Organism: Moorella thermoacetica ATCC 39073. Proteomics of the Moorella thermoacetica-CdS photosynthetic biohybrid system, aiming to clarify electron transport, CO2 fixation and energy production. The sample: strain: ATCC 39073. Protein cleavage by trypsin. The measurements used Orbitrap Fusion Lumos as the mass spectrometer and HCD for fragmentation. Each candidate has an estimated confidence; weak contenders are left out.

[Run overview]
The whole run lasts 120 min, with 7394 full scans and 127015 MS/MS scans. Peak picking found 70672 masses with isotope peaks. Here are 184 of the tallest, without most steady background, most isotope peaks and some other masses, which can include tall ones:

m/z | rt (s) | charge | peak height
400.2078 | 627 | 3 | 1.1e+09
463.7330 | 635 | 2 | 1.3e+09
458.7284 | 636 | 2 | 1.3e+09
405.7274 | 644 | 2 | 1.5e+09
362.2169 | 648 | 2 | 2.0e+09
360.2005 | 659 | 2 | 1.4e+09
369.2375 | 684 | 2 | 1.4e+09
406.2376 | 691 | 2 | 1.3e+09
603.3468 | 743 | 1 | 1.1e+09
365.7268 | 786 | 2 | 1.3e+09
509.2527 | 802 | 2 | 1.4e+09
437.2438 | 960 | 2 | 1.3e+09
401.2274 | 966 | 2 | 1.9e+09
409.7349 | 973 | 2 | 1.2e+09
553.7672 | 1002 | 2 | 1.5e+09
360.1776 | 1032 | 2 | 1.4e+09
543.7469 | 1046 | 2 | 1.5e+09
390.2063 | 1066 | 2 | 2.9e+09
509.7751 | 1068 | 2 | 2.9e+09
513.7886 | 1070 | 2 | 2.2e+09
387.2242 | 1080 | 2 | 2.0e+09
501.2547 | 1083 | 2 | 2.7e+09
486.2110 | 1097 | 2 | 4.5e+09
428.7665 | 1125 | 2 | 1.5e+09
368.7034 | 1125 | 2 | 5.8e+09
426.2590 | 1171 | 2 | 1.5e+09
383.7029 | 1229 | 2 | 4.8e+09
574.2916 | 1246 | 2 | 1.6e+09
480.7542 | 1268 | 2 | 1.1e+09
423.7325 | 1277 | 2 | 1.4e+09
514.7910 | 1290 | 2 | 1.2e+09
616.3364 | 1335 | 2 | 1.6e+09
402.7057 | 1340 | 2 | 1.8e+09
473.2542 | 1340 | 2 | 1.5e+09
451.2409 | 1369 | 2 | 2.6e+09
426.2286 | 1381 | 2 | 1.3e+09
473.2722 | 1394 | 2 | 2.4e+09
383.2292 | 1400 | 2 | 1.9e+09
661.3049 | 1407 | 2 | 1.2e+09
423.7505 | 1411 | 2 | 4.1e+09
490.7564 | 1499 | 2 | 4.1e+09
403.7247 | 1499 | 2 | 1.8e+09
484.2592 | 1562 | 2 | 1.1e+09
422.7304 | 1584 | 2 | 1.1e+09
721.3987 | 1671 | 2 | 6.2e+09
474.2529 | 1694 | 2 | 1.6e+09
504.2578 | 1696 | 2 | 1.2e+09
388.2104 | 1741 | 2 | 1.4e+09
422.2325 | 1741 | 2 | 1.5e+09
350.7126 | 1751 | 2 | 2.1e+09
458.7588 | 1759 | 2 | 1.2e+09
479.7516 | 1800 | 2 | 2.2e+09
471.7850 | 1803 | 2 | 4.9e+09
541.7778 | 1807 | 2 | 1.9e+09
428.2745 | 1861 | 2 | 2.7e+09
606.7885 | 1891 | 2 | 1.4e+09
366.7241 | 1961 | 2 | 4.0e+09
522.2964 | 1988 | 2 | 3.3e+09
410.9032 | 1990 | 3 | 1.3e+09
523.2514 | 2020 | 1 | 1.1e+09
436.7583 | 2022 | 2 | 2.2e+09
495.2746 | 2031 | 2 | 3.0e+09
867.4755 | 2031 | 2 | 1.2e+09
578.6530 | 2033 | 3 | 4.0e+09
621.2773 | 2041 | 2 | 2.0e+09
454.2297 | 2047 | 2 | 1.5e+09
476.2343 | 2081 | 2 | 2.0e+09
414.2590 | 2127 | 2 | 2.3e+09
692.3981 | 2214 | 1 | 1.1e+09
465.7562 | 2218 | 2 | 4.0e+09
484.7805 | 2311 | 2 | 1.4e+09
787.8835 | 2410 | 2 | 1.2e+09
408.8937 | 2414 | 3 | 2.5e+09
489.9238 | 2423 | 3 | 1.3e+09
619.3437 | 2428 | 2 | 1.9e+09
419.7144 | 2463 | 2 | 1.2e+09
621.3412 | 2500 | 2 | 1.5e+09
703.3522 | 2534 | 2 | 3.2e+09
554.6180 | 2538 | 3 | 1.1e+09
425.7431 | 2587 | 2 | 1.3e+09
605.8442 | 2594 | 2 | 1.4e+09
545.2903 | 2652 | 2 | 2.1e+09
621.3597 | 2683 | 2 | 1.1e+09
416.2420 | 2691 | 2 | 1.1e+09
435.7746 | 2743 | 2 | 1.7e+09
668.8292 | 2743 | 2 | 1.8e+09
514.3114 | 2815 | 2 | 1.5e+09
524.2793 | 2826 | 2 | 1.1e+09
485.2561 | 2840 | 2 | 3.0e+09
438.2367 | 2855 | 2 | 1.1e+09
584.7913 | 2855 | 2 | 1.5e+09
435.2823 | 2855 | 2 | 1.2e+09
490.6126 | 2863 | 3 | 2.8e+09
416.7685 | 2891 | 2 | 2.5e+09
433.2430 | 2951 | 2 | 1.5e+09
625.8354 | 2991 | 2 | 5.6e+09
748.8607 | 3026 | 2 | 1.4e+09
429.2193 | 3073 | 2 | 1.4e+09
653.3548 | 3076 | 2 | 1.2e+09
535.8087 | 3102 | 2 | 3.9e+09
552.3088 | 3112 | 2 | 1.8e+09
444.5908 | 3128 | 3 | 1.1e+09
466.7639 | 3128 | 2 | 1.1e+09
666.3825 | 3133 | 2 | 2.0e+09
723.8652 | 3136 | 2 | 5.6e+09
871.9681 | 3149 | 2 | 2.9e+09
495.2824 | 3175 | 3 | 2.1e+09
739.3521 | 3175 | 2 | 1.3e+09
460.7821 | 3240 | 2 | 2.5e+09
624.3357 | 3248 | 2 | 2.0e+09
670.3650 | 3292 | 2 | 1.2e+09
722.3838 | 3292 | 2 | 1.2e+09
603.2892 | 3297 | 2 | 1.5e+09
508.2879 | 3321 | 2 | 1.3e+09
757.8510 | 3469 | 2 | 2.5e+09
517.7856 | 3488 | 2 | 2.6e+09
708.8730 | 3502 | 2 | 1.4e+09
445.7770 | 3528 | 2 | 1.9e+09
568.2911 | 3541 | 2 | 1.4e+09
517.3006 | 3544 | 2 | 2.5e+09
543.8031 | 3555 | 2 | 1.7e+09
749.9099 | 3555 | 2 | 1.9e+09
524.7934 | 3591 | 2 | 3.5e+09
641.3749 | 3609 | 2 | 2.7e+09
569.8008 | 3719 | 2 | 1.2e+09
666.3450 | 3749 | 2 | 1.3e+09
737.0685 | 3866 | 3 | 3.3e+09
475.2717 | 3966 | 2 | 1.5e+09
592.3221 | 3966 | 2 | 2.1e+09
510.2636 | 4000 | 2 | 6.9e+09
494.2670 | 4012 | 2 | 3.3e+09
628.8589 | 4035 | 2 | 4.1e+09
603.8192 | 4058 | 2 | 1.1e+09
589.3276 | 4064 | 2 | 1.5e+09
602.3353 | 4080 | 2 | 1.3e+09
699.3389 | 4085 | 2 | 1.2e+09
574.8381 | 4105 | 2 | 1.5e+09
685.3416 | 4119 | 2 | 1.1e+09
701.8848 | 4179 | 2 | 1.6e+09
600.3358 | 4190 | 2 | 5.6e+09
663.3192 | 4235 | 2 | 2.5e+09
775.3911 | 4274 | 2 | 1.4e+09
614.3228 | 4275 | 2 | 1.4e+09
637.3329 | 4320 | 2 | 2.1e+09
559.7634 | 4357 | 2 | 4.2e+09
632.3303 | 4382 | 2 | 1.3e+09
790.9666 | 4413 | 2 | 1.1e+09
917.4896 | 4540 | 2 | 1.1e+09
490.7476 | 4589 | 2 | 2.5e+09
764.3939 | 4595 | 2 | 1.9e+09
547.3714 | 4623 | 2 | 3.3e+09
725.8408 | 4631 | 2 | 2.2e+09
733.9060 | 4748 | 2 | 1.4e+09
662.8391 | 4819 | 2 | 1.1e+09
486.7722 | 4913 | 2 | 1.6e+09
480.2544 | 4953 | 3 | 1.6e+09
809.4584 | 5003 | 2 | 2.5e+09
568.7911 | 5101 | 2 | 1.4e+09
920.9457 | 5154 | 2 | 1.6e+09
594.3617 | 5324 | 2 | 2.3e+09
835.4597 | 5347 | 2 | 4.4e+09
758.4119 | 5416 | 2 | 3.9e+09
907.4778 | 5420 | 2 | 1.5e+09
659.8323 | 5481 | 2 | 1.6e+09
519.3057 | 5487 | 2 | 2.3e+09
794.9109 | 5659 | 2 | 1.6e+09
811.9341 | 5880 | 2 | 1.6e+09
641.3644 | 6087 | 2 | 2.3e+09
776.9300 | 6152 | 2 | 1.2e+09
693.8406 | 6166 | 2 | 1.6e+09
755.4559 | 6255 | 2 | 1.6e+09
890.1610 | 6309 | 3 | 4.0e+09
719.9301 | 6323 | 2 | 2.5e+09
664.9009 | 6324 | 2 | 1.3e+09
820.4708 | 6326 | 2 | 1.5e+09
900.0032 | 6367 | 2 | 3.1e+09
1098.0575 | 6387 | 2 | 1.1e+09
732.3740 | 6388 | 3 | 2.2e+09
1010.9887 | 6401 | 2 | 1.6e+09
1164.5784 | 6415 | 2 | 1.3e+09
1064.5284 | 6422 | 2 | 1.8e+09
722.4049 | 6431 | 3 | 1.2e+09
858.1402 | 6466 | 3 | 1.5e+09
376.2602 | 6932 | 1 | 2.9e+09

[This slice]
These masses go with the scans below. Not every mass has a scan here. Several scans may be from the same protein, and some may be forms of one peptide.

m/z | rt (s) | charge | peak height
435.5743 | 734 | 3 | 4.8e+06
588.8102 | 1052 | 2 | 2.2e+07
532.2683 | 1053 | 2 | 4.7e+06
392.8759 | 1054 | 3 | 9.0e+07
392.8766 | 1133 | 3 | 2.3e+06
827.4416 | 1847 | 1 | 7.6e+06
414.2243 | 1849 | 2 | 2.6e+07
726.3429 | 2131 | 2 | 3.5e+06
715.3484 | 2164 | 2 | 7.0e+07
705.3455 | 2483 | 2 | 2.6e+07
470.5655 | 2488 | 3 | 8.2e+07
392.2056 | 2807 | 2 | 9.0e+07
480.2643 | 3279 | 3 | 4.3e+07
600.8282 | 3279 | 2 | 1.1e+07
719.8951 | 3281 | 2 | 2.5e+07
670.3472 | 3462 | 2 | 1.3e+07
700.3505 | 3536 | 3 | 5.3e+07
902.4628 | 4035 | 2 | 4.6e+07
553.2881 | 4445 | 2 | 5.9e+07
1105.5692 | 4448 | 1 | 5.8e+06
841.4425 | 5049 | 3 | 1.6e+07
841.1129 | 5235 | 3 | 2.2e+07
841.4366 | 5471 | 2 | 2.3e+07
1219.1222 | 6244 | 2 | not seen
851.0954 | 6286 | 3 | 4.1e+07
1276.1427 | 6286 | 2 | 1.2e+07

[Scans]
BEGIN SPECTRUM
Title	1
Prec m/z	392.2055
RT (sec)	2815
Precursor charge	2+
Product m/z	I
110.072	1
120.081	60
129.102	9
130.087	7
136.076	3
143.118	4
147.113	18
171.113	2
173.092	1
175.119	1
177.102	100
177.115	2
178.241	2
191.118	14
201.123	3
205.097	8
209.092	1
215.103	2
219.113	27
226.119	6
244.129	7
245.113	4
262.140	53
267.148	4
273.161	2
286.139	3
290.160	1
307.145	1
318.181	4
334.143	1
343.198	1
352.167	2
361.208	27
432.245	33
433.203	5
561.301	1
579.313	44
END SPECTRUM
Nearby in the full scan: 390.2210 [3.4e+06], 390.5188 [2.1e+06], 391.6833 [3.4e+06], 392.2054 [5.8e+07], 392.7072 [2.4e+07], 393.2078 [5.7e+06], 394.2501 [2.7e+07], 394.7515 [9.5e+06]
Peak annotations:
m/z 120.081: immonium F
m/z 129.102: y1-H2O
m/z 130.087: y1-NH3
m/z 143.118: internal-AV-CO
m/z 147.113: y1
m/z 171.113: internal-AV
m/z 177.102: a2
m/z 191.118: internal-FA-CO
m/z 205.097: b2
m/z 215.103: internal-VD
m/z 219.113: internal-FA
m/z 244.129: y2-H2O
m/z 245.113: y2-NH3
m/z 262.140: y2
m/z 286.139: internal-AVD
m/z 290.160: y5²⁺
m/z 318.181: internal-FAV
m/z 343.198: y3-H2O
m/z 352.167: b3
m/z 361.208: y3
m/z 432.245: y4
m/z 561.301: y5-H2O
m/z 579.313: y5
Putative IDs:
  GFFAVDK (99%)
Protein: Transketolase subunit A (Moth_0236, Q2RLW8)

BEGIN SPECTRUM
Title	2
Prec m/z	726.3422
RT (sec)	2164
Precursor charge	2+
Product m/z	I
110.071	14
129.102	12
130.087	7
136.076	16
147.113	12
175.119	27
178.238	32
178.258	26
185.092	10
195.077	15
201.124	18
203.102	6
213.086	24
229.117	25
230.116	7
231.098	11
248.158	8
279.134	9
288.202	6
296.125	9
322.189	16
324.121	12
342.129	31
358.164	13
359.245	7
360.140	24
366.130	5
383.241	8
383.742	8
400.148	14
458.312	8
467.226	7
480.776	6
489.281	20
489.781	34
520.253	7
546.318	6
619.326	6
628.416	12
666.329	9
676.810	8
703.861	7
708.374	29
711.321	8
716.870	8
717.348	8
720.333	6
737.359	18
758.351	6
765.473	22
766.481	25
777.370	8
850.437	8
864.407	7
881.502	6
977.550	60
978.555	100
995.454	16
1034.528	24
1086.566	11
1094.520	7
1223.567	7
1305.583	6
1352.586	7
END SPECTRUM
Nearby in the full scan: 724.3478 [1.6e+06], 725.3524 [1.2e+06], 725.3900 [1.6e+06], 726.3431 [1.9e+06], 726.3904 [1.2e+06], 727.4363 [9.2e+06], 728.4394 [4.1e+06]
Peak annotations:
m/z 129.102: y1-H2O
m/z 130.087: y1-NH3
m/z 147.113: y1
m/z 201.124: a2
m/z 229.117: b2
m/z 358.164: b3
m/z 676.810: y12²⁺
m/z 777.370: y7
m/z 864.407: y8
m/z 995.454: y9
m/z 1094.520: y10
m/z 1223.567: y11
m/z 1305.583: b12
m/z 1352.586: y12
Putative IDs:
  VEEVMSPEPVADK with a sodium ion in place of a proton (+21.982 Da) (unlocalised) (40%)
Protein: Transketolase subunit A (Moth_0236, Q2RLW8), if the peptide is right

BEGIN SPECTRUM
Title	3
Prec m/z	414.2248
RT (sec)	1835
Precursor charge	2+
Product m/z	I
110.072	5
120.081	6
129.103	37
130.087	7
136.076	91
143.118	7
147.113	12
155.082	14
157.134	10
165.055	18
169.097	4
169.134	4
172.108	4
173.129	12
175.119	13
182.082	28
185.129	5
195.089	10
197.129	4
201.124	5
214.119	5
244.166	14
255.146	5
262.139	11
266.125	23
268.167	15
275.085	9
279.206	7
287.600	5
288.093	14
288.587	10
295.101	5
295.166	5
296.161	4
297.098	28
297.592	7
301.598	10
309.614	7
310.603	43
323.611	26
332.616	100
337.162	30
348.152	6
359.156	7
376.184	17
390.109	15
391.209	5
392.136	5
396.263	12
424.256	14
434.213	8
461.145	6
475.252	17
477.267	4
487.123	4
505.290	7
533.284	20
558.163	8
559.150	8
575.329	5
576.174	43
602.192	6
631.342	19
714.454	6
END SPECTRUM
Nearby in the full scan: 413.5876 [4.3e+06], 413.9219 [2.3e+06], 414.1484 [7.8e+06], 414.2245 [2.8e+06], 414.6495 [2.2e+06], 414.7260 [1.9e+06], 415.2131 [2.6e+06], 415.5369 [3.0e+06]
Peak annotations:
m/z 110.072: immonium H
m/z 136.076: immonium Y
m/z 182.082: y1
m/z 195.089: b2
m/z 266.125: b3
m/z 268.167: internal-APV
m/z 295.166: y2
m/z 337.162: b4
m/z 434.213: b5
m/z 505.290: a6
m/z 533.284: b6
Putative IDs:
  GHAAPVLY (98%)
Protein: Transketolase subunit A (Moth_0236, Q2RLW8)

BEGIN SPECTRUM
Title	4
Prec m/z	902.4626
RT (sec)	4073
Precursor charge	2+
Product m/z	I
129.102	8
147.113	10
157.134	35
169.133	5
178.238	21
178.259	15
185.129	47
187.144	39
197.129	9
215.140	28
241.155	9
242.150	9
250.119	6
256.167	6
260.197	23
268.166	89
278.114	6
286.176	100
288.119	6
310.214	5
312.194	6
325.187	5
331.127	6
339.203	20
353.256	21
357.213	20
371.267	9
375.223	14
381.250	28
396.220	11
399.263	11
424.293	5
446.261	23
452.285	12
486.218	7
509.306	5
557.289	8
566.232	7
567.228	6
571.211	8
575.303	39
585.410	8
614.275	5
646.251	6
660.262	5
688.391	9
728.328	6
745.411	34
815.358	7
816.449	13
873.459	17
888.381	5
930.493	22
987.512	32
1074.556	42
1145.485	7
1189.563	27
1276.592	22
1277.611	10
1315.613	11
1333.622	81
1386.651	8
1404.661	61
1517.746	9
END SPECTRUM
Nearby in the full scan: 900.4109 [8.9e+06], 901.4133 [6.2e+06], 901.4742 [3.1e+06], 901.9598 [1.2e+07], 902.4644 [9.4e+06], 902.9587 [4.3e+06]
Peak annotations: no assignments
Putative IDs: unidentified
Several fragments fit a peptide of similar m/z: ALTIAGSDSGGGAGIEADLK (2+, m/z 901.96): y1 147.113, b2 185.129, y2 260.197, b3 286.176, y3 375.223, b4 399.263, y4 446.261, y5 575.303, y6 688.391, y7 745.411, y8 816.449, y10 930.493, y11 987.512, y13 1189.563, y15 1333.622, y16 1404.661, y17 1517.746

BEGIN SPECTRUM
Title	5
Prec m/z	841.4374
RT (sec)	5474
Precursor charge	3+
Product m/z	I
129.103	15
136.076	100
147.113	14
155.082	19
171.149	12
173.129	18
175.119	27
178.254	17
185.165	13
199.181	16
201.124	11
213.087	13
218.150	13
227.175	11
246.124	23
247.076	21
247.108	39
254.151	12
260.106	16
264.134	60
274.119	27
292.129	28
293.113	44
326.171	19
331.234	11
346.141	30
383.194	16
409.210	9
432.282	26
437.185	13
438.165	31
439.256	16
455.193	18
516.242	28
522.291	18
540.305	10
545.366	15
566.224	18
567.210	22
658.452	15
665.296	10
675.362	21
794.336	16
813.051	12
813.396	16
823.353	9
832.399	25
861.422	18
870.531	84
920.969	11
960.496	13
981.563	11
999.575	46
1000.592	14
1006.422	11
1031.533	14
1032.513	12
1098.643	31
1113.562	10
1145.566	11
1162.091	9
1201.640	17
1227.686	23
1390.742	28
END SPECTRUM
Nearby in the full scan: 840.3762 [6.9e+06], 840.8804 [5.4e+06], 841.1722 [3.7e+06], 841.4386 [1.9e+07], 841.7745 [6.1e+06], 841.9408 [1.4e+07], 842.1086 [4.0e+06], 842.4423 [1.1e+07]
Peak annotations:
m/z 173.129: a2
m/z 175.119: y1
m/z 201.124: b2
m/z 675.362: y7
m/z 861.422: y9
m/z 920.969: y20²⁺
m/z 960.496: y10
m/z 1031.533: y11
m/z 1201.640: y13
Putative IDs:
  SLPGVEVSTGSLGHGLAVAN[+0.9840]GMALAGR (90%)
Protein: Transketolase subunit A (Moth_0236, Q2RLW8)

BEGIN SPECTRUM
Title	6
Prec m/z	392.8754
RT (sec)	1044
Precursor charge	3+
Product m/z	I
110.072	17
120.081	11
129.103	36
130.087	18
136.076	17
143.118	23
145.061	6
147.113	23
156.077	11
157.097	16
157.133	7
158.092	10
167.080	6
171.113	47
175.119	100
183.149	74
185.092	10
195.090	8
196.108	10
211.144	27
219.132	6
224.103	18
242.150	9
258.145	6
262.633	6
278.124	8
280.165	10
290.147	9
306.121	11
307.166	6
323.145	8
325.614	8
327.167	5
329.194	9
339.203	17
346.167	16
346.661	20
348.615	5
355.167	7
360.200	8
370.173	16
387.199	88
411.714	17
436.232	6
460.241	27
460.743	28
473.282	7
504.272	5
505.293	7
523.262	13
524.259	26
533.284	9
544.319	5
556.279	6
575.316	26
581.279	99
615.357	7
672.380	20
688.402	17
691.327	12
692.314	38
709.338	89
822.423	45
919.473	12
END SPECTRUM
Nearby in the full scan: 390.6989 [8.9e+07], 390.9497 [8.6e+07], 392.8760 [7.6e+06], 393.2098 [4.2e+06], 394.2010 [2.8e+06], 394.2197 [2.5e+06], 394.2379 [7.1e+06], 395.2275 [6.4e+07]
Peak annotations:
m/z 110.072: immonium H
m/z 143.118: a2
m/z 145.061: internal-GS
m/z 157.097: internal-SP-CO
m/z 158.092: y1-NH3
m/z 167.080: internal-SP-H2O
m/z 171.113: b2
m/z 175.119: y1
m/z 183.149: internal-PL-CO
m/z 185.092: internal-SP
m/z 195.090: internal-GH
m/z 211.144: internal-PL
m/z 242.150: internal-LQ
m/z 258.145: b3
m/z 262.633: y4²⁺
m/z 290.147: y2
m/z 307.166: y8³⁺
m/z 323.145: internal-QGH
m/z 339.203: internal-PLQ
m/z 346.167: y6-H2O²⁺
m/z 346.661: y6-NH3²⁺
m/z 370.173: y3-NH3
m/z 387.199: y3
m/z 411.714: y7²⁺
m/z 436.232: internal-LQGH
m/z 460.241: y8²⁺
m/z 460.743: y8²⁺ 13C
m/z 523.262: y10-H2O²⁺
m/z 524.259: y4
m/z 533.284: internal-PLQGH
m/z 581.279: y5
m/z 691.327: y6-H2O
m/z 692.314: y6-NH3
m/z 709.338: y6
m/z 822.423: y7
m/z 919.473: y8
Putative IDs:
  LGSPLQGHPDR (99%)
Protein: Transketolase subunit A (Moth_0236, Q2RLW8)

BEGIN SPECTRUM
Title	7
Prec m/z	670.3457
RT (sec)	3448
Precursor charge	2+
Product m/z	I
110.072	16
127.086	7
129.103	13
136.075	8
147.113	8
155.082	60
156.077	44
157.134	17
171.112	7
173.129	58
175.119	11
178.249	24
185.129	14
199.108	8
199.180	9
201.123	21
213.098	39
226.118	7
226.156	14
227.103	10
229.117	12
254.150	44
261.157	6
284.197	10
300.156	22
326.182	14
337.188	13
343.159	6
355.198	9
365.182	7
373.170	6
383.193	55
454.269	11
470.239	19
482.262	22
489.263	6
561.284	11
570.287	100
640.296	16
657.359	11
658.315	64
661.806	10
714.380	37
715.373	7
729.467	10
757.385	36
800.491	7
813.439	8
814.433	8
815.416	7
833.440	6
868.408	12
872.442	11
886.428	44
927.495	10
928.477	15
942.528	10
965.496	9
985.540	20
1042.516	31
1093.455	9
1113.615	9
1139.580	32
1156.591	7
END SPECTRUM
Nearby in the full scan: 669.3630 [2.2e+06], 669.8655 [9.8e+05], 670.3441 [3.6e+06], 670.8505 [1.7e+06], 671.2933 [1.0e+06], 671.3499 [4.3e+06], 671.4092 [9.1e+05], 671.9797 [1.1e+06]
Peak annotations:
m/z 110.072: immonium H
m/z 127.086: internal-PG-CO
m/z 155.082: internal-PG
m/z 156.077: y1
m/z 171.112: internal-LG
m/z 173.129: a2
m/z 201.123: b2
m/z 213.098: y2
m/z 229.117: internal-VE
m/z 254.150: internal-PGV
m/z 326.182: y3
m/z 337.188: b4-H2O
m/z 355.198: b4
m/z 383.193: internal-PGVE
m/z 454.269: b5
m/z 470.239: y5
m/z 482.262: internal-PGVEV
m/z 561.284: y12-H2O²⁺
m/z 570.287: y12²⁺
m/z 658.315: y7
m/z 757.385: y8
m/z 868.408: y9-H2O
m/z 886.428: y9
m/z 1042.516: y11
m/z 1139.580: y12
Putative IDs:
  SLPGVEVSTGSLGH (99%)
Protein: Transketolase subunit A (Moth_0236, Q2RLW8)

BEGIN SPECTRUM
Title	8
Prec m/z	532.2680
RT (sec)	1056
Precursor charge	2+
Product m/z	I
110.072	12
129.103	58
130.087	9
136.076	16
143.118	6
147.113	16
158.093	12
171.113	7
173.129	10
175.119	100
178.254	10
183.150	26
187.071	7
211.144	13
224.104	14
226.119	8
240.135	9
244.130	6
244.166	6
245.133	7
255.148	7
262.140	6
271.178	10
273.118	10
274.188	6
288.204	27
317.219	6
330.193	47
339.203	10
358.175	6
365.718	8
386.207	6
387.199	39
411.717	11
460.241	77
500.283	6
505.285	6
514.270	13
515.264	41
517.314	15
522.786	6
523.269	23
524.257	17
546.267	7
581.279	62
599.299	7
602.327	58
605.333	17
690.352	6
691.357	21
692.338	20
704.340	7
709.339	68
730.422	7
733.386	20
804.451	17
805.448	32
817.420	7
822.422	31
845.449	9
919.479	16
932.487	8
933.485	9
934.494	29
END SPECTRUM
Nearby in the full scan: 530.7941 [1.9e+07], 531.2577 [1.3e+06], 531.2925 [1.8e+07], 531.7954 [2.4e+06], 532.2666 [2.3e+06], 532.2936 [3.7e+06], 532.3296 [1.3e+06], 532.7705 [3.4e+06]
Relative to scan 6, the neutral mass is about 113.08 Da lighter. The two peak together, so the shorter may have broken off the longer in the ion source. Recurring here: scan 6's y3, y4, y5, y6, y7, y7²⁺, y8 and y8²⁺.
Peak annotations:
m/z 110.072: immonium H
m/z 158.093: y1-NH3
m/z 175.119: y1
m/z 183.150: internal-PL-CO
m/z 211.144: internal-PL
m/z 224.104: b3-H2O
m/z 273.118: y2-NH3
m/z 339.203: internal-PLQ
m/z 387.199: y3
m/z 411.717: y7²⁺
m/z 460.241: y8²⁺
m/z 524.257: y4
m/z 581.279: y5
m/z 709.339: y6
m/z 822.422: y7
m/z 919.479: y8
Putative IDs:
  GSPLQGHPDR (99%)
Protein: Transketolase subunit A (Moth_0236, Q2RLW8)

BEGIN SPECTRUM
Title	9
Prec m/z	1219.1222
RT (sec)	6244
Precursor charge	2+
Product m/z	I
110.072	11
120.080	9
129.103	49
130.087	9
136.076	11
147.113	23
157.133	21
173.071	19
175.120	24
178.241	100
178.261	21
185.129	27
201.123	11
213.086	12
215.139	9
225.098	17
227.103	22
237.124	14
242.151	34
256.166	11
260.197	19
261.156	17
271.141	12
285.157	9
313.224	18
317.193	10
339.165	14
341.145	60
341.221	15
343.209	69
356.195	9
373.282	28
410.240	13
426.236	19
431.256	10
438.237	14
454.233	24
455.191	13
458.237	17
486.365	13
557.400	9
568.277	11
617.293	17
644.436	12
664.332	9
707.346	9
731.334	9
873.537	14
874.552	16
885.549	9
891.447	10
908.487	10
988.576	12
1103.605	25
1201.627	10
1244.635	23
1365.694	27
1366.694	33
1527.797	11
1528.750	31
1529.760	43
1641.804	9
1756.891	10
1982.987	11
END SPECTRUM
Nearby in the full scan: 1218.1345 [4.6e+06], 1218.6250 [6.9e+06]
Peak annotations: no assignments
Putative IDs: none found

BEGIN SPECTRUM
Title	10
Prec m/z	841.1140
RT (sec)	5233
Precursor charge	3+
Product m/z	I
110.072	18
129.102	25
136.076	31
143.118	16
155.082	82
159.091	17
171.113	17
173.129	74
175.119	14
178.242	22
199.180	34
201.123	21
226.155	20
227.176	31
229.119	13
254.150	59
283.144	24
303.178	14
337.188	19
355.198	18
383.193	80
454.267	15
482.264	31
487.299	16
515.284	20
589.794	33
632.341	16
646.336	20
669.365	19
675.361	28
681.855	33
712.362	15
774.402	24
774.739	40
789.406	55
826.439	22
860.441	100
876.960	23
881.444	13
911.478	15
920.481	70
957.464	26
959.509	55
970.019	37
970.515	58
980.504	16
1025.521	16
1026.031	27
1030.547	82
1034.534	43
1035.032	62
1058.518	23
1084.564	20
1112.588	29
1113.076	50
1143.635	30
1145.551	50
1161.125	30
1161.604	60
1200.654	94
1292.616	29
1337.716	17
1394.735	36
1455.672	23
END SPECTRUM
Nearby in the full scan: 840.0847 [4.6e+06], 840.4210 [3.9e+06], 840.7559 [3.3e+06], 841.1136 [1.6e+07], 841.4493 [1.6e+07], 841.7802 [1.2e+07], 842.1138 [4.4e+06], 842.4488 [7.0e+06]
Relative to scan 5, this peptide measures about 0.97 Da lighter. The peaks in common include scan 5's b2, y1 and y7. Shifted by that mass, divided by the ion's charge: scan 5's y9 to 860.441, y10 to 959.509, y11 to 1030.547, y13 to 1200.654, y20²⁺ to 920.481.
Peak annotations:
m/z 110.072: immonium H
m/z 143.118: internal-LG-CO
m/z 155.082: internal-PG
m/z 171.113: internal-LG
m/z 173.129: a2
m/z 175.119: y1
m/z 201.123: b2
m/z 229.119: internal-VE
m/z 254.150: internal-PGV
m/z 303.178: y3
m/z 337.188: b4-H2O
m/z 355.198: b4
m/z 383.193: internal-PGVE
m/z 454.267: b5
m/z 482.264: internal-PGVEV
m/z 487.299: y5
m/z 669.365: y14²⁺
m/z 675.361: y7
m/z 774.402: y25³⁺
m/z 774.739: y25³⁺ 13C
m/z 789.406: y8
m/z 826.439: y18²⁺
m/z 860.441: y9
m/z 876.960: y19²⁺
m/z 911.478: y20-H2O²⁺
m/z 920.481: y20²⁺
m/z 959.509: y10
m/z 970.019: y21²⁺
m/z 970.515: y21²⁺ 13C
m/z 1025.521: y22-H2O²⁺
m/z 1026.031: y22-NH3²⁺
m/z 1030.547: y11
m/z 1034.534: y22²⁺
m/z 1035.032: y22²⁺ 13C
m/z 1112.588: y24²⁺
m/z 1143.635: y12
m/z 1200.654: y13
m/z 1337.716: y14
m/z 1394.735: y15
Putative IDs:
  SLPGVEVSTGSLGHGLAVANGMALAGR (99%)
Protein: Transketolase subunit A (Moth_0236, Q2RLW8)

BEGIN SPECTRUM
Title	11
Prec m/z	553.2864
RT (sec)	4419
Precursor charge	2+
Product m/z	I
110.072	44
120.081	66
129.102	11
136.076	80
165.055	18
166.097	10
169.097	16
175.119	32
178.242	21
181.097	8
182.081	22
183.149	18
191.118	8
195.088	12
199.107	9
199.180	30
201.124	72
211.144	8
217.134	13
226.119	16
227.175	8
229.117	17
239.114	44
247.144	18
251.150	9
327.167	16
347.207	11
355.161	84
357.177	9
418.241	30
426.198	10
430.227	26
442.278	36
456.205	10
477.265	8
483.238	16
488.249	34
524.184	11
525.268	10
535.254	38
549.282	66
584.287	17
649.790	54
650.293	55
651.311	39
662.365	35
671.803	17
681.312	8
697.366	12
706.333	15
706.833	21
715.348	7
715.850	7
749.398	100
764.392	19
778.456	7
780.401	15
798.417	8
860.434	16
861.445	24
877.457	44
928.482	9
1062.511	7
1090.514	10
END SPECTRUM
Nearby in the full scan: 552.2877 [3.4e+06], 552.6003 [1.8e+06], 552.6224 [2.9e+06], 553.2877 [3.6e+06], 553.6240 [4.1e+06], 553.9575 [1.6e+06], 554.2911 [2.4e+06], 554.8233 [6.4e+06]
Peak annotations:
m/z 175.119: y1
m/z 201.124: a2
m/z 229.117: b2
m/z 347.207: y3
m/z 357.177: b3
m/z 418.241: y4
m/z 426.198: b4-H2O
m/z 430.227: y8-H2O²⁺
m/z 549.282: y5
m/z 662.365: y6
m/z 749.398: y7
m/z 877.457: y8
Putative IDs:
  DLQSLMATAR (99%)
Protein: Transketolase subunit A (Moth_0236, Q2RLW8)
Another precursor seems to contribute: LHFDALTPIYPSER (3+, m/z 553.62): b2 251.150, y4 488.249, b5 584.287, y5 651.311, b6 697.366, y6 764.392, b7 798.417, y7 861.445

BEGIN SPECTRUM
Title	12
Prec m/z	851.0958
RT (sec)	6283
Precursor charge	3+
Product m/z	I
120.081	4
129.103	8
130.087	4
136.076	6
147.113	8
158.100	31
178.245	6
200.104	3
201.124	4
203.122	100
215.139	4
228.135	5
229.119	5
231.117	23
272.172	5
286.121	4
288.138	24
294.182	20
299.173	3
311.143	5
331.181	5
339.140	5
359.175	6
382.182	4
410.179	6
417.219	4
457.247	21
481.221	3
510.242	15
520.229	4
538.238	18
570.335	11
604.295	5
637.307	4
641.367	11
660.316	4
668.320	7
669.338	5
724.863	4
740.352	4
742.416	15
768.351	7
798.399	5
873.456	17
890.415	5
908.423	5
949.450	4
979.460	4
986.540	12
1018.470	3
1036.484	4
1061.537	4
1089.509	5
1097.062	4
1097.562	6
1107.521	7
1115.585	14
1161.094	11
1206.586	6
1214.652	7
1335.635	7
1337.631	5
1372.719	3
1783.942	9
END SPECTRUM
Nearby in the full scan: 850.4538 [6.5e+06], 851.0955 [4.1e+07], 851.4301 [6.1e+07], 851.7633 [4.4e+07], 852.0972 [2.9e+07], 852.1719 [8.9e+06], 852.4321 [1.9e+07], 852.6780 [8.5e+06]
Peak annotations:
m/z 120.081: immonium F
m/z 129.103: y1-H2O
m/z 130.087: y1-NH3
m/z 136.076: immonium Y
m/z 147.113: y1
m/z 200.104: internal-GAA
m/z 201.124: internal-SL
m/z 203.122: a2
m/z 228.135: internal-VGA
m/z 229.119: internal-VE
m/z 231.117: b2
m/z 288.138: b3
m/z 294.182: y2
m/z 299.173: internal-VGAA
m/z 331.181: a4
m/z 339.140: internal-GSGH
m/z 359.175: b4
m/z 417.219: internal-IMTA
m/z 457.247: y3
m/z 481.221: b12-H2O²⁺
m/z 570.335: y4
m/z 641.367: y5
m/z 660.316: b16-H2O²⁺
m/z 740.352: a9
m/z 742.416: y6
m/z 768.351: b9
m/z 873.456: y7
m/z 986.540: y8
m/z 1061.537: y21²⁺
m/z 1097.062: y22²⁺
m/z 1097.562: y22²⁺ 13C
m/z 1115.585: y9
m/z 1161.094: y24²⁺
m/z 1214.652: y10
m/z 1337.631: b16
m/z 1372.719: y12
m/z 1783.942: y17
Putative IDs:
  MVGAAGSGHPGGSLSAVEIMTALYFK (99%)
Protein: Transketolase subunit A (Moth_0236, Q2RLW8)

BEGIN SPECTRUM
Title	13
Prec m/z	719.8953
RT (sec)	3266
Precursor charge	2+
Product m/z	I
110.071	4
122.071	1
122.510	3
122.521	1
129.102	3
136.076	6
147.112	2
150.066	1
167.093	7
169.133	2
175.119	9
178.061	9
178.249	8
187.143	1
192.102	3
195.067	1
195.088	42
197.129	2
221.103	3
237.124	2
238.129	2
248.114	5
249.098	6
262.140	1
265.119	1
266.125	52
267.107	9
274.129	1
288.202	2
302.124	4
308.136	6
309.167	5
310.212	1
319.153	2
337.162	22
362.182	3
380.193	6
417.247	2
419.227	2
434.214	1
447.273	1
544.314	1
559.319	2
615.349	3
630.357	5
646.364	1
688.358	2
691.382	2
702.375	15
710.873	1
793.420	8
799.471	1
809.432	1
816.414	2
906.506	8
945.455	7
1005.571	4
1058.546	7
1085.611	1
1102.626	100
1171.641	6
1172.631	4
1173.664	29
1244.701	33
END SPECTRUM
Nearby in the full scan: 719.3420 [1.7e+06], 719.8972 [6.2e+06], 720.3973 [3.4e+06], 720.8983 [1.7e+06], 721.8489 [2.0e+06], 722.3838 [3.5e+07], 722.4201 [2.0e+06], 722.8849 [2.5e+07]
Against scan 3, the neutral mass is about 611.34 Da heavier. Shared peaks include that scan's b2, b3, b4 and b5. Moved by the same mass: that scan's y1 to 793.420 (y7 here), y2 to 906.506 (y8 here).
Peak annotations:
m/z 110.071: immonium H
m/z 136.076: immonium Y
m/z 167.093: a2
m/z 169.133: internal-PV-CO
m/z 175.119: y1
m/z 195.088: b2
m/z 197.129: internal-PV
m/z 238.129: a3
m/z 248.114: b3-H2O
m/z 266.125: b3
m/z 309.167: a4
m/z 310.212: internal-PVL
m/z 319.153: b4-H2O
m/z 337.162: b4
m/z 419.227: internal-LYAA
m/z 434.214: b5
m/z 544.314: internal-PVLYA
m/z 559.319: y5
m/z 615.349: internal-PVLYAA
m/z 630.357: y6
m/z 646.364: b7
m/z 691.382: y13²⁺
m/z 793.420: y7
m/z 809.432: b8
m/z 906.506: y8
m/z 1005.571: y9
m/z 1102.626: y10
m/z 1173.664: y11
m/z 1244.701: y12
Putative IDs:
  GHAAPVLYAALAER (99%)
Protein: Transketolase subunit A (Moth_0236, Q2RLW8)

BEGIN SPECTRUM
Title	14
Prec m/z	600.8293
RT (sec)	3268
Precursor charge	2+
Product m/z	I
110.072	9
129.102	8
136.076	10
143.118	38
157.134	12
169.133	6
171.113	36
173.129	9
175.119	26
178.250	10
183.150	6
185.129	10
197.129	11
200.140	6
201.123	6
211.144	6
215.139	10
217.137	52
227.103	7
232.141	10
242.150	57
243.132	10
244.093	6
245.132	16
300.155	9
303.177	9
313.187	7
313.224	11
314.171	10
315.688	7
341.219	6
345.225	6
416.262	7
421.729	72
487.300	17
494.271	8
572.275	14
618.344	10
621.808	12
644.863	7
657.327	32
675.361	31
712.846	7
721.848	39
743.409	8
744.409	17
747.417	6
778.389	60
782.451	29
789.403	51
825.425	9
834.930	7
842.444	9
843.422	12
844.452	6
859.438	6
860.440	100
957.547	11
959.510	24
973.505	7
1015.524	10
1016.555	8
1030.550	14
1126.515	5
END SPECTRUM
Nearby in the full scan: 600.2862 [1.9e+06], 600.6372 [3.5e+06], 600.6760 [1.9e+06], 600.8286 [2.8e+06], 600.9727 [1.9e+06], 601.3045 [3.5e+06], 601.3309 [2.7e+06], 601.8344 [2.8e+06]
Relative to scan 10, this peptide measures about 1320.68 Da lighter. The peaks in common include scan 10's y1, y3, y5, y7, y8, y9, y10 and y11.
Peak annotations:
m/z 143.118: a2
m/z 157.134: internal-LA-CO
m/z 171.113: b2
m/z 175.119: y1
m/z 185.129: internal-LA
m/z 232.141: y2
m/z 242.150: b3
m/z 303.177: y3
m/z 313.187: internal-ALAG
m/z 313.224: a4
m/z 341.219: b4
m/z 416.262: y4
m/z 487.300: y5
m/z 618.344: y6
m/z 675.361: y7
m/z 789.403: y8
m/z 843.422: y9-NH3
m/z 860.440: y9
m/z 959.510: y10
m/z 1030.550: y11
Putative IDs:
  GLAVANGMALAGR (99%)
Protein: Transketolase subunit A (Moth_0236, Q2RLW8)

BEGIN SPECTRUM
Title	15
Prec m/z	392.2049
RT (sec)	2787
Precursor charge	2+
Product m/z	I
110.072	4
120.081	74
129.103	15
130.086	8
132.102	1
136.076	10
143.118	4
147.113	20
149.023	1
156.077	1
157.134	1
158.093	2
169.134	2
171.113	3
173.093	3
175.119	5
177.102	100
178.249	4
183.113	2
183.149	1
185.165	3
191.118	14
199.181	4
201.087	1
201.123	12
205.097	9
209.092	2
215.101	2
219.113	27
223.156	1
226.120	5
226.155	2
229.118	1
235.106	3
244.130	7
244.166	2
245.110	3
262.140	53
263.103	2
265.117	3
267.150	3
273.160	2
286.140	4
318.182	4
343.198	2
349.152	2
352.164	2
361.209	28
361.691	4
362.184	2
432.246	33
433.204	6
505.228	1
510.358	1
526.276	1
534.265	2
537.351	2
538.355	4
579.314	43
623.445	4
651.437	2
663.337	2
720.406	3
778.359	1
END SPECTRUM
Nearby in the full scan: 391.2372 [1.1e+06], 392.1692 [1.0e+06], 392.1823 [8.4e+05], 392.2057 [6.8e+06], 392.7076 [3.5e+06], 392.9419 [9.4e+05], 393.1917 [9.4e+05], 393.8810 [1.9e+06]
The same precursor as scan 1 and at about the same time. Recurring here: that scan's b2, b3, y1, y2, y3, y4 and y5.
Peak annotations:
m/z 120.081: immonium F
m/z 129.103: y1-H2O
m/z 130.086: y1-NH3
m/z 143.118: internal-AV-CO
m/z 147.113: y1
m/z 171.113: internal-AV
m/z 177.102: a2
m/z 191.118: internal-FA-CO
m/z 205.097: b2
m/z 215.101: internal-VD
m/z 219.113: internal-FA
m/z 244.130: y2-H2O
m/z 245.110: y2-NH3
m/z 262.140: y2
m/z 286.140: internal-AVD
m/z 318.182: internal-FAV
m/z 343.198: y3-H2O
m/z 352.164: b3
m/z 361.209: y3
m/z 432.246: y4
m/z 579.314: y5
Putative IDs:
  GFFAVDK (98%)
Protein: Transketolase subunit A (Moth_0236, Q2RLW8)

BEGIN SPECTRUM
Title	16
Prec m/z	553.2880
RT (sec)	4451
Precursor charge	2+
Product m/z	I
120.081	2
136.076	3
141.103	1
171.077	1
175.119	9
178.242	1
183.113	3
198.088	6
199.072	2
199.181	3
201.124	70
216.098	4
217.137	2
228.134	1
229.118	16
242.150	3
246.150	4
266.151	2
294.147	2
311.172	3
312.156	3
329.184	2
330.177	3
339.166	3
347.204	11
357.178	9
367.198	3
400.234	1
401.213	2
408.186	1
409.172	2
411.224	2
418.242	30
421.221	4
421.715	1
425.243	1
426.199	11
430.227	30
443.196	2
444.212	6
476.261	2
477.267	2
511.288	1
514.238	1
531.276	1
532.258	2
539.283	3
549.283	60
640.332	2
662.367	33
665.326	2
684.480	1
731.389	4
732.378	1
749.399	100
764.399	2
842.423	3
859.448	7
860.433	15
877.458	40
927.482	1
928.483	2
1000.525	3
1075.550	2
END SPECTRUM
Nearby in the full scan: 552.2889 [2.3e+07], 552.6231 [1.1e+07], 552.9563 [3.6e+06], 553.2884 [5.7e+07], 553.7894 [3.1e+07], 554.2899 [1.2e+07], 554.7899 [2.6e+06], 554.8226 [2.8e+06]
Same precursor as scan 11. Recurring here: scan 11's b3, y1, y3, y4, y5, y6, y7 and y8.
Peak annotations:
m/z 175.119: y1
m/z 198.088: internal-QS-H2O
m/z 201.124: a2
m/z 216.098: internal-QS
m/z 229.118: b2
m/z 242.150: internal-LQ
m/z 329.184: a3
m/z 330.177: y3-NH3
m/z 339.166: b3-H2O
m/z 347.204: y3
m/z 357.178: b3
m/z 400.234: y4-H2O
m/z 401.213: y4-NH3
m/z 418.242: y4
m/z 426.199: b4-H2O
m/z 430.227: y8-H2O²⁺
m/z 444.212: b4
m/z 531.276: y5-H2O
m/z 532.258: y5-NH3
m/z 539.283: b5-H2O
m/z 549.283: y5
m/z 662.367: y6
m/z 731.389: y7-H2O
m/z 732.378: y7-NH3
m/z 749.399: y7
m/z 859.448: y8-H2O
m/z 877.458: y8
Putative IDs:
  DLQSLMATAR (99%)
Protein: Transketolase subunit A (Moth_0236, Q2RLW8)

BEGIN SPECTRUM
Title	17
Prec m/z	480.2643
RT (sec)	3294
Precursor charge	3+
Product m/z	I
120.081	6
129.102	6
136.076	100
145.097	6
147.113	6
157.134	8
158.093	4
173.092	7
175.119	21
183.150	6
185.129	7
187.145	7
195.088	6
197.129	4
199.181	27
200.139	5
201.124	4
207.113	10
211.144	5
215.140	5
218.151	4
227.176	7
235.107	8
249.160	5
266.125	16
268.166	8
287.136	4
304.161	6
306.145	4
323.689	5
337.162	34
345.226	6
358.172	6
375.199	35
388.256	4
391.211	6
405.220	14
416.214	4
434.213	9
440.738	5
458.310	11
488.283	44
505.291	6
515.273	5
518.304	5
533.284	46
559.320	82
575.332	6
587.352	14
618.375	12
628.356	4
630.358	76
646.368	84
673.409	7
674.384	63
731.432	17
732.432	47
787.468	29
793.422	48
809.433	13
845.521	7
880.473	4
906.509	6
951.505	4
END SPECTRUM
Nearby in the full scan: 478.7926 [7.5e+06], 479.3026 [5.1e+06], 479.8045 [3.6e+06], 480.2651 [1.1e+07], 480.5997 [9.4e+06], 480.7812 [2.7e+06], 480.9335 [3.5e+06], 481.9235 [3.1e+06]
Same neutral mass as scan 13, in a different charge state and at about the same time. The peaks in common include that scan's b5, b7, b8, y1, y5, y6, y7 and y8.
Peak annotations:
m/z 136.076: immonium Y
m/z 157.134: internal-AL-CO
m/z 158.093: y1-NH3
m/z 175.119: y1
m/z 185.129: internal-AL
m/z 195.088: b2
m/z 197.129: internal-PV
m/z 207.113: internal-YA-CO
m/z 235.107: internal-YA
m/z 266.125: b3
m/z 268.166: internal-APV
m/z 287.136: y2-NH3
m/z 304.161: y2
m/z 306.145: internal-YAA
m/z 323.689: b7²⁺
m/z 337.162: b4
m/z 358.172: y3-NH3
m/z 375.199: y3
m/z 405.220: b8²⁺
m/z 434.213: b5
m/z 440.738: b9²⁺
m/z 488.283: y4
m/z 505.291: a6
m/z 515.273: b6-H2O
m/z 533.284: b6
m/z 559.320: y5
m/z 618.375: a7
m/z 628.356: b7-H2O
m/z 630.358: y6
m/z 646.368: b7
m/z 793.422: y7
m/z 809.433: b8
m/z 880.473: b9
m/z 906.509: y8
m/z 951.505: b10
Putative IDs:
  GHAAPVLYAALAER (99%)
Protein: Transketolase subunit A (Moth_0236, Q2RLW8)
Another precursor seems to contribute: ATISEIIGR (2+, m/z 480.28): b2 173.092, y3 345.226, y4 458.310, y5 587.352, y6 674.384, y7 787.468

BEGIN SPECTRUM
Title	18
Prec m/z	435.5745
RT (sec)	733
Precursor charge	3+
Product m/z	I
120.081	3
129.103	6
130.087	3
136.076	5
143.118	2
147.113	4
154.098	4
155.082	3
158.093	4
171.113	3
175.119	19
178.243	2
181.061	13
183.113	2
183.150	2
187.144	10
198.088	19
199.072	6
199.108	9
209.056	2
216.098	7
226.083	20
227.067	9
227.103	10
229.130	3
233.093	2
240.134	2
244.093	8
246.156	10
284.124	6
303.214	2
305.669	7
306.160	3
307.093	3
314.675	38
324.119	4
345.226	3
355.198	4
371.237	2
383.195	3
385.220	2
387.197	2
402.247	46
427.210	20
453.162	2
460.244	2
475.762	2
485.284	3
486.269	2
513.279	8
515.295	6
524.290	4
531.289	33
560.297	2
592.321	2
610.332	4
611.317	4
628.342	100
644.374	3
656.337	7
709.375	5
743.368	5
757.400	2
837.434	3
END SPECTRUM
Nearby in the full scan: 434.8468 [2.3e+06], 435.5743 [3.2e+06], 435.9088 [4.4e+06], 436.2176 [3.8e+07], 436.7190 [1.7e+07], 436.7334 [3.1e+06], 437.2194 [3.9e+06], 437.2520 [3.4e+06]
Compared with scan 6, the neutral mass is about 128.10 Da heavier. The peaks in common include that scan's b2. Moved by the same mass, divided by the ion's charge: that scan's y1 to 303.214 (y2 here), y3 to 515.295 (y4 here), y5 to 709.375 (y6 here), y6 to 837.434 (y7 here), y7²⁺ to 475.762 (y8²⁺ here).
Peak annotations:
m/z 129.103: y1-H2O
m/z 130.087: y1-NH3
m/z 143.118: a2
m/z 147.113: y1
m/z 171.113: b2
m/z 240.134: b3-H2O
m/z 303.214: y2
m/z 355.198: b4
m/z 387.197: b8-NH3²⁺
m/z 475.762: y8²⁺
m/z 515.295: y4
m/z 524.290: y9²⁺
m/z 709.375: y6
m/z 837.434: y7
Putative IDs:
  LGSPLQGHPDRK (90%)
Protein: Transketolase subunit A (Moth_0236, Q2RLW8)
Another precursor seems to contribute: QDPEGVAR (2+, m/z 436.22): y1 175.119, b2 244.093, y2 246.156, y3 345.226, y4 402.247, y5 531.289, y6 628.342, y7 743.368

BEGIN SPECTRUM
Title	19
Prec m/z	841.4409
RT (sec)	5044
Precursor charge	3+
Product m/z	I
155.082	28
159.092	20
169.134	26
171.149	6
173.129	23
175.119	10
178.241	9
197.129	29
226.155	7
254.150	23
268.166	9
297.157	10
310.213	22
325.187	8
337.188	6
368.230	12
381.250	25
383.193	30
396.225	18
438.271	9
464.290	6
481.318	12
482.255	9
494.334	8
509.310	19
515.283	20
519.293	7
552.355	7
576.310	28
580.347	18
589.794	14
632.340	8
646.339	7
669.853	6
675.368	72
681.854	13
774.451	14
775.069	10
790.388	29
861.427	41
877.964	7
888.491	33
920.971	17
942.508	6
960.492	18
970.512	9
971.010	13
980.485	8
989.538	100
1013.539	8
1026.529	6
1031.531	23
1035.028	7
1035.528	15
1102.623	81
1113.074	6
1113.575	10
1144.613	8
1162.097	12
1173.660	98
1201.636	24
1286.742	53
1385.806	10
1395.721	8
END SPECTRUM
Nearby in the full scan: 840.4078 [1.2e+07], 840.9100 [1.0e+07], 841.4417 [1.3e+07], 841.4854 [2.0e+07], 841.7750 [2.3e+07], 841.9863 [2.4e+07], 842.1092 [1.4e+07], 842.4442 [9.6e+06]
Same precursor as scan 5, but 7 min earlier. Shared peaks include scan 5's y1, y7, y9, y10, y11, y13 and y20²⁺.
Peak annotations:
m/z 173.129: a2
m/z 175.119: y1
m/z 254.150: internal-PGV
m/z 268.166: internal-LPG
m/z 337.188: b4-H2O
m/z 383.193: internal-PGVE
m/z 669.853: y14²⁺
m/z 675.368: y7
m/z 790.388: y8
m/z 861.427: y9
m/z 920.971: y20²⁺
m/z 960.492: y10
m/z 970.512: y21²⁺
m/z 971.010: y21²⁺ 13C
m/z 1031.531: y11
m/z 1035.028: y22²⁺
m/z 1035.528: y22²⁺ 13C
m/z 1113.074: y24²⁺
m/z 1113.575: y24²⁺ 13C
m/z 1144.613: y12
m/z 1201.636: y13
m/z 1395.721: y15
Putative IDs:
  SLPGVEVSTGSLGHGLAVAN[+0.9840]GMALAGR (99%)
Protein: Transketolase subunit A (Moth_0236, Q2RLW8)

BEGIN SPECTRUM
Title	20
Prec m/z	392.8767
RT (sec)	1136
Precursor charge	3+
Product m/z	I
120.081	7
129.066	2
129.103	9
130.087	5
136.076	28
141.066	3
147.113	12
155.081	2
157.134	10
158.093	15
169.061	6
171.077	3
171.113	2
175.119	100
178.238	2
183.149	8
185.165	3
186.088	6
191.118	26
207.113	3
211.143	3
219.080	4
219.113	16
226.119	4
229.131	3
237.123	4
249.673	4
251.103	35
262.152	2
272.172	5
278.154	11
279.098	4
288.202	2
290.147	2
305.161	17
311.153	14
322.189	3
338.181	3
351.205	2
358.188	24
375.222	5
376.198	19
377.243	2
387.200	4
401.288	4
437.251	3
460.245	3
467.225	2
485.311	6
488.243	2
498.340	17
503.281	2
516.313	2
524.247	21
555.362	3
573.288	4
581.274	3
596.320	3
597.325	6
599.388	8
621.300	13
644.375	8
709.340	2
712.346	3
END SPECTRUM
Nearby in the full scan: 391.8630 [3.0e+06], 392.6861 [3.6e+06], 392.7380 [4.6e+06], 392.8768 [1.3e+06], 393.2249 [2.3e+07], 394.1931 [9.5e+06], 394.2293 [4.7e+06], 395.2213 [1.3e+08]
The same precursor as scan 6, but 2 min later. Shared peaks include scan 6's b2, y1, y2, y3, y6 and y8²⁺.
Peak annotations:
m/z 158.093: y1-NH3
m/z 171.113: b2
m/z 175.119: y1
m/z 290.147: y2
m/z 387.200: y3
m/z 460.245: y8²⁺
m/z 709.340: y6
Putative IDs:
  LGSPLQGHPDR (99%)
Protein: Transketolase subunit A (Moth_0236, Q2RLW8)

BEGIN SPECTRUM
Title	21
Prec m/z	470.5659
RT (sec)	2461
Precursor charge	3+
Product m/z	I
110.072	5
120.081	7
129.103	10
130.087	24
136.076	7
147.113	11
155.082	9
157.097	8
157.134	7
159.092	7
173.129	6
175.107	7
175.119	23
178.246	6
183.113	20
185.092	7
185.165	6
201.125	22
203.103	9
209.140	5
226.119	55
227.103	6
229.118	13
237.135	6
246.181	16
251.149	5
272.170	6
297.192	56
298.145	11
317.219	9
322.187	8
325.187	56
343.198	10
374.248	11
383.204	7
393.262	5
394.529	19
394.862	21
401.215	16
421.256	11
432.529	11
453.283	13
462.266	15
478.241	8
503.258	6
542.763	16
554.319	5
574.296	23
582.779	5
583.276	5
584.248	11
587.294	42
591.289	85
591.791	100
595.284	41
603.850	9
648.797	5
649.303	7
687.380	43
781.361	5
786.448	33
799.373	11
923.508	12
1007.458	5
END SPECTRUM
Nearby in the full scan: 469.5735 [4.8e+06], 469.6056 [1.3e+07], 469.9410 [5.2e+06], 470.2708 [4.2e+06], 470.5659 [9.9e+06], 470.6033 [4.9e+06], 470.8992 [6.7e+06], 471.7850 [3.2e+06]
Peak annotations:
m/z 159.092: immonium W
m/z 175.119: y1
m/z 201.125: a2
m/z 229.118: b2
m/z 383.204: y3-H2O
m/z 394.529: y9³⁺
m/z 394.862: y9³⁺ 13C
m/z 401.215: y3
m/z 478.241: y7²⁺
m/z 542.763: y8²⁺
m/z 582.779: y9-NH3²⁺
m/z 583.276: y9-NH3²⁺ 13C
m/z 587.294: y4
m/z 591.289: y9²⁺
m/z 591.791: y9²⁺ 13C
m/z 595.284: internal-PERPD
m/z 648.797: y10²⁺
m/z 649.303: y10²⁺ 13C
m/z 781.361: y6-H2O
m/z 799.373: y6
Putative IDs:
  LDPERPDWPER (99%)
Protein: Transketolase subunit A (Moth_0236, Q2RLW8)
Another precursor seems to contribute: TTVALHVIAEAQR (3+, m/z 470.27): b2 203.103, y4 503.258, y5 574.296, y6 687.380, y7 786.448, y8 923.508

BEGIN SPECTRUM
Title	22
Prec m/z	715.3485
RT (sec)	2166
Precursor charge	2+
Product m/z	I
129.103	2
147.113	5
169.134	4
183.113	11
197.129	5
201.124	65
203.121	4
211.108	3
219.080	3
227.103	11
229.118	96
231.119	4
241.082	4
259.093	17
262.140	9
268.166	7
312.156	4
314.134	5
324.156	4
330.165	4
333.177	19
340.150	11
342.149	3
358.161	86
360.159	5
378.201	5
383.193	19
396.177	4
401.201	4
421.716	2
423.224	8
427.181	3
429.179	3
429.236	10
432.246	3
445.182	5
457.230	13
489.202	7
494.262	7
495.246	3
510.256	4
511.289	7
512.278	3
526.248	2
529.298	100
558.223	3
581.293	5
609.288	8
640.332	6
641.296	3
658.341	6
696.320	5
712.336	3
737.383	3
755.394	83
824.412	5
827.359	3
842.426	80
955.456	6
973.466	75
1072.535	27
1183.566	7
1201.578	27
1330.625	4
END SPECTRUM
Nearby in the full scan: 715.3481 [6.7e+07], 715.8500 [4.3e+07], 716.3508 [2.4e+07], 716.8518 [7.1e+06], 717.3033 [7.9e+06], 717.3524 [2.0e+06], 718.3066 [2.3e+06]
Peak annotations:
m/z 129.103: y1-H2O
m/z 147.113: y1
m/z 169.134: internal-PV-CO
m/z 197.129: internal-PV
m/z 201.124: a2
m/z 203.121: internal-VM-CO
m/z 211.108: b2-H2O
m/z 219.080: internal-MS
m/z 227.103: internal-PE
m/z 229.118: b2
m/z 231.119: internal-VM
m/z 241.082: internal-EE-H2O
m/z 259.093: internal-EE
m/z 262.140: y2
m/z 268.166: internal-PVA
m/z 314.134: internal-SPE
m/z 324.156: internal-PEP
m/z 330.165: a3
m/z 333.177: y3
m/z 340.150: b3-H2O
m/z 342.149: internal-EVM-H2O
m/z 358.161: b3
m/z 360.159: internal-EVM
m/z 378.201: y7²⁺
m/z 383.193: internal-PVAD
m/z 421.716: y8²⁺
m/z 423.224: internal-PEPV
m/z 429.236: a4
m/z 432.246: y4
m/z 457.230: b4
m/z 489.202: internal-EEVM
m/z 494.262: internal-PEPVA
m/z 511.289: y5-H2O
m/z 529.298: y5
m/z 609.288: internal-PEPVAD
m/z 640.332: y6-H2O
m/z 658.341: y6
m/z 737.383: y7-H2O
m/z 755.394: y7
m/z 824.412: y8-H2O
m/z 842.426: y8
m/z 955.456: y9-H2O
m/z 973.466: y9
m/z 1072.535: y10
m/z 1183.566: y11-H2O
m/z 1201.578: y11
m/z 1330.625: y12
Putative IDs:
  VEEVMSPEPVADK (99%)
Protein: Transketolase subunit A (Moth_0236, Q2RLW8)

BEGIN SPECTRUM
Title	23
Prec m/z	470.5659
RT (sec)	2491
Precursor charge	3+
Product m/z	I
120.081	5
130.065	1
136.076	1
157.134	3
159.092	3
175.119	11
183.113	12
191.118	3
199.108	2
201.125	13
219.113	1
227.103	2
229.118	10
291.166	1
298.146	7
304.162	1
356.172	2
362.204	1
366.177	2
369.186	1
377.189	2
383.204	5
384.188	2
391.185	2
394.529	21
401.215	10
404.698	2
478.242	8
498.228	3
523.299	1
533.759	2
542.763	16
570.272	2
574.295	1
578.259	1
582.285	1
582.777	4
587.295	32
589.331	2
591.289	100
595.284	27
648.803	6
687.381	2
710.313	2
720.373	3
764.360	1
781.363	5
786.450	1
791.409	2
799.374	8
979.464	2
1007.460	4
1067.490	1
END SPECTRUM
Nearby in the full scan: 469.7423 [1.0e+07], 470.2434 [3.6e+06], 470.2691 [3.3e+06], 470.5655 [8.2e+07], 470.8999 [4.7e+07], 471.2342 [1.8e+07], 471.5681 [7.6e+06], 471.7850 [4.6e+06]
Same precursor as scan 21 and at about the same time. The peaks in common include scan 21's y3, y4, y6, y7²⁺, y8²⁺, y9²⁺, y9³⁺ and y10²⁺.
Peak annotations:
m/z 159.092: immonium W
m/z 175.119: y1
m/z 199.108: internal-PE-CO
m/z 201.125: a2
m/z 227.103: internal-PE
m/z 229.118: b2
m/z 304.162: y2
m/z 369.186: internal-RPD
m/z 383.204: y3-H2O
m/z 384.188: y3-NH3
m/z 391.185: y6-H2O²⁺
m/z 394.529: y9³⁺
m/z 401.215: y3
m/z 478.242: y7²⁺
m/z 498.228: internal-DPER
m/z 533.759: y8-H2O²⁺
m/z 542.763: y8²⁺
m/z 570.272: y4-NH3
m/z 582.285: y9-H2O²⁺
m/z 582.777: y9-NH3²⁺
m/z 587.295: y4
m/z 591.289: y9²⁺
m/z 595.284: internal-PERPD
m/z 648.803: y10²⁺
m/z 781.363: y6-H2O
m/z 799.374: y6
m/z 1067.490: y8-NH3
Putative IDs:
  LDPERPDWPER (99%)
Protein: Transketolase subunit A (Moth_0236, Q2RLW8)

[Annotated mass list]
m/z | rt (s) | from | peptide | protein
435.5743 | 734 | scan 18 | LGSPLQGHPDRK | Transketolase subunit A (Q2RLW8)
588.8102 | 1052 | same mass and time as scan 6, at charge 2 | LGSPLQGHPDR | Transketolase subunit A (Q2RLW8)
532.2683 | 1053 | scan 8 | GSPLQGHPDR | Transketolase subunit A (Q2RLW8)
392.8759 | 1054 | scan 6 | LGSPLQGHPDR | Transketolase subunit A (Q2RLW8)
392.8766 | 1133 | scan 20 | LGSPLQGHPDR | Transketolase subunit A (Q2RLW8)
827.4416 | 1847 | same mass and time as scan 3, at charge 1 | GHAAPVLY | Transketolase subunit A (Q2RLW8)
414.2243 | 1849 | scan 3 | GHAAPVLY | Transketolase subunit A (Q2RLW8)
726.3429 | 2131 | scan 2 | VEEVMSPEPVADK plus a sodium ion in place of a proton (+21.982 Da), site not determined (only a guess) | Transketolase subunit A (Q2RLW8), if the peptide is right
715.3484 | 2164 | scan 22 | VEEVMSPEPVADK | Transketolase subunit A (Q2RLW8)
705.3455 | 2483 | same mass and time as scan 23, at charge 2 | LDPERPDWPER | Transketolase subunit A (Q2RLW8)
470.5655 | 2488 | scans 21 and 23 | LDPERPDWPER | Transketolase subunit A (Q2RLW8)
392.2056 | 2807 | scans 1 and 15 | GFFAVDK | Transketolase subunit A (Q2RLW8)
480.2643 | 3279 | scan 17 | GHAAPVLYAALAER | Transketolase subunit A (Q2RLW8)
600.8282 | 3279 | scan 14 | GLAVANGMALAGR | Transketolase subunit A (Q2RLW8)
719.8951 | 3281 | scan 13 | GHAAPVLYAALAER | Transketolase subunit A (Q2RLW8)
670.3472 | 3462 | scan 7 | SLPGVEVSTGSLGH | Transketolase subunit A (Q2RLW8)
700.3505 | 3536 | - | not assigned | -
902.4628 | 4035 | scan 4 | not assigned | -
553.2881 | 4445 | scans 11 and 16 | DLQSLMATAR | Transketolase subunit A (Q2RLW8)
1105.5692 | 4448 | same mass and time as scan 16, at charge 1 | DLQSLMATAR | Transketolase subunit A (Q2RLW8)
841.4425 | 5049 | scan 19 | SLPGVEVSTGSLGHGLAVAN[+0.9840]GMALAGR | Transketolase subunit A (Q2RLW8)
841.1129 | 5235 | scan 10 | SLPGVEVSTGSLGHGLAVANGMALAGR | Transketolase subunit A (Q2RLW8)
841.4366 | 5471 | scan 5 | SLPGVEVSTGSLGHGLAVAN[+0.9840]GMALAGR | Transketolase subunit A (Q2RLW8)
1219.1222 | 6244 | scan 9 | not assigned | -
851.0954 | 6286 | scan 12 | MVGAAGSGHPGGSLSAVEIMTALYFK | Transketolase subunit A (Q2RLW8)
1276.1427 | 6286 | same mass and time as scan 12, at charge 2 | MVGAAGSGHPGGSLSAVEIMTALYFK | Transketolase subunit A (Q2RLW8)

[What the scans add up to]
- Scans 1, 3, 5, 6, 7, 8, 10, 11, 12, 13, 14, 15, 16, 17, 18, 19, 20, 21, 22 and 23: 13 peptides of Transketolase subunit A (Moth_0236, Q2RLW8). These scans cover residues 4-13, 22-47, 51-61, 69-89, 96-134 and 186-198 of its 271 residues. Scan 2 may belong here too.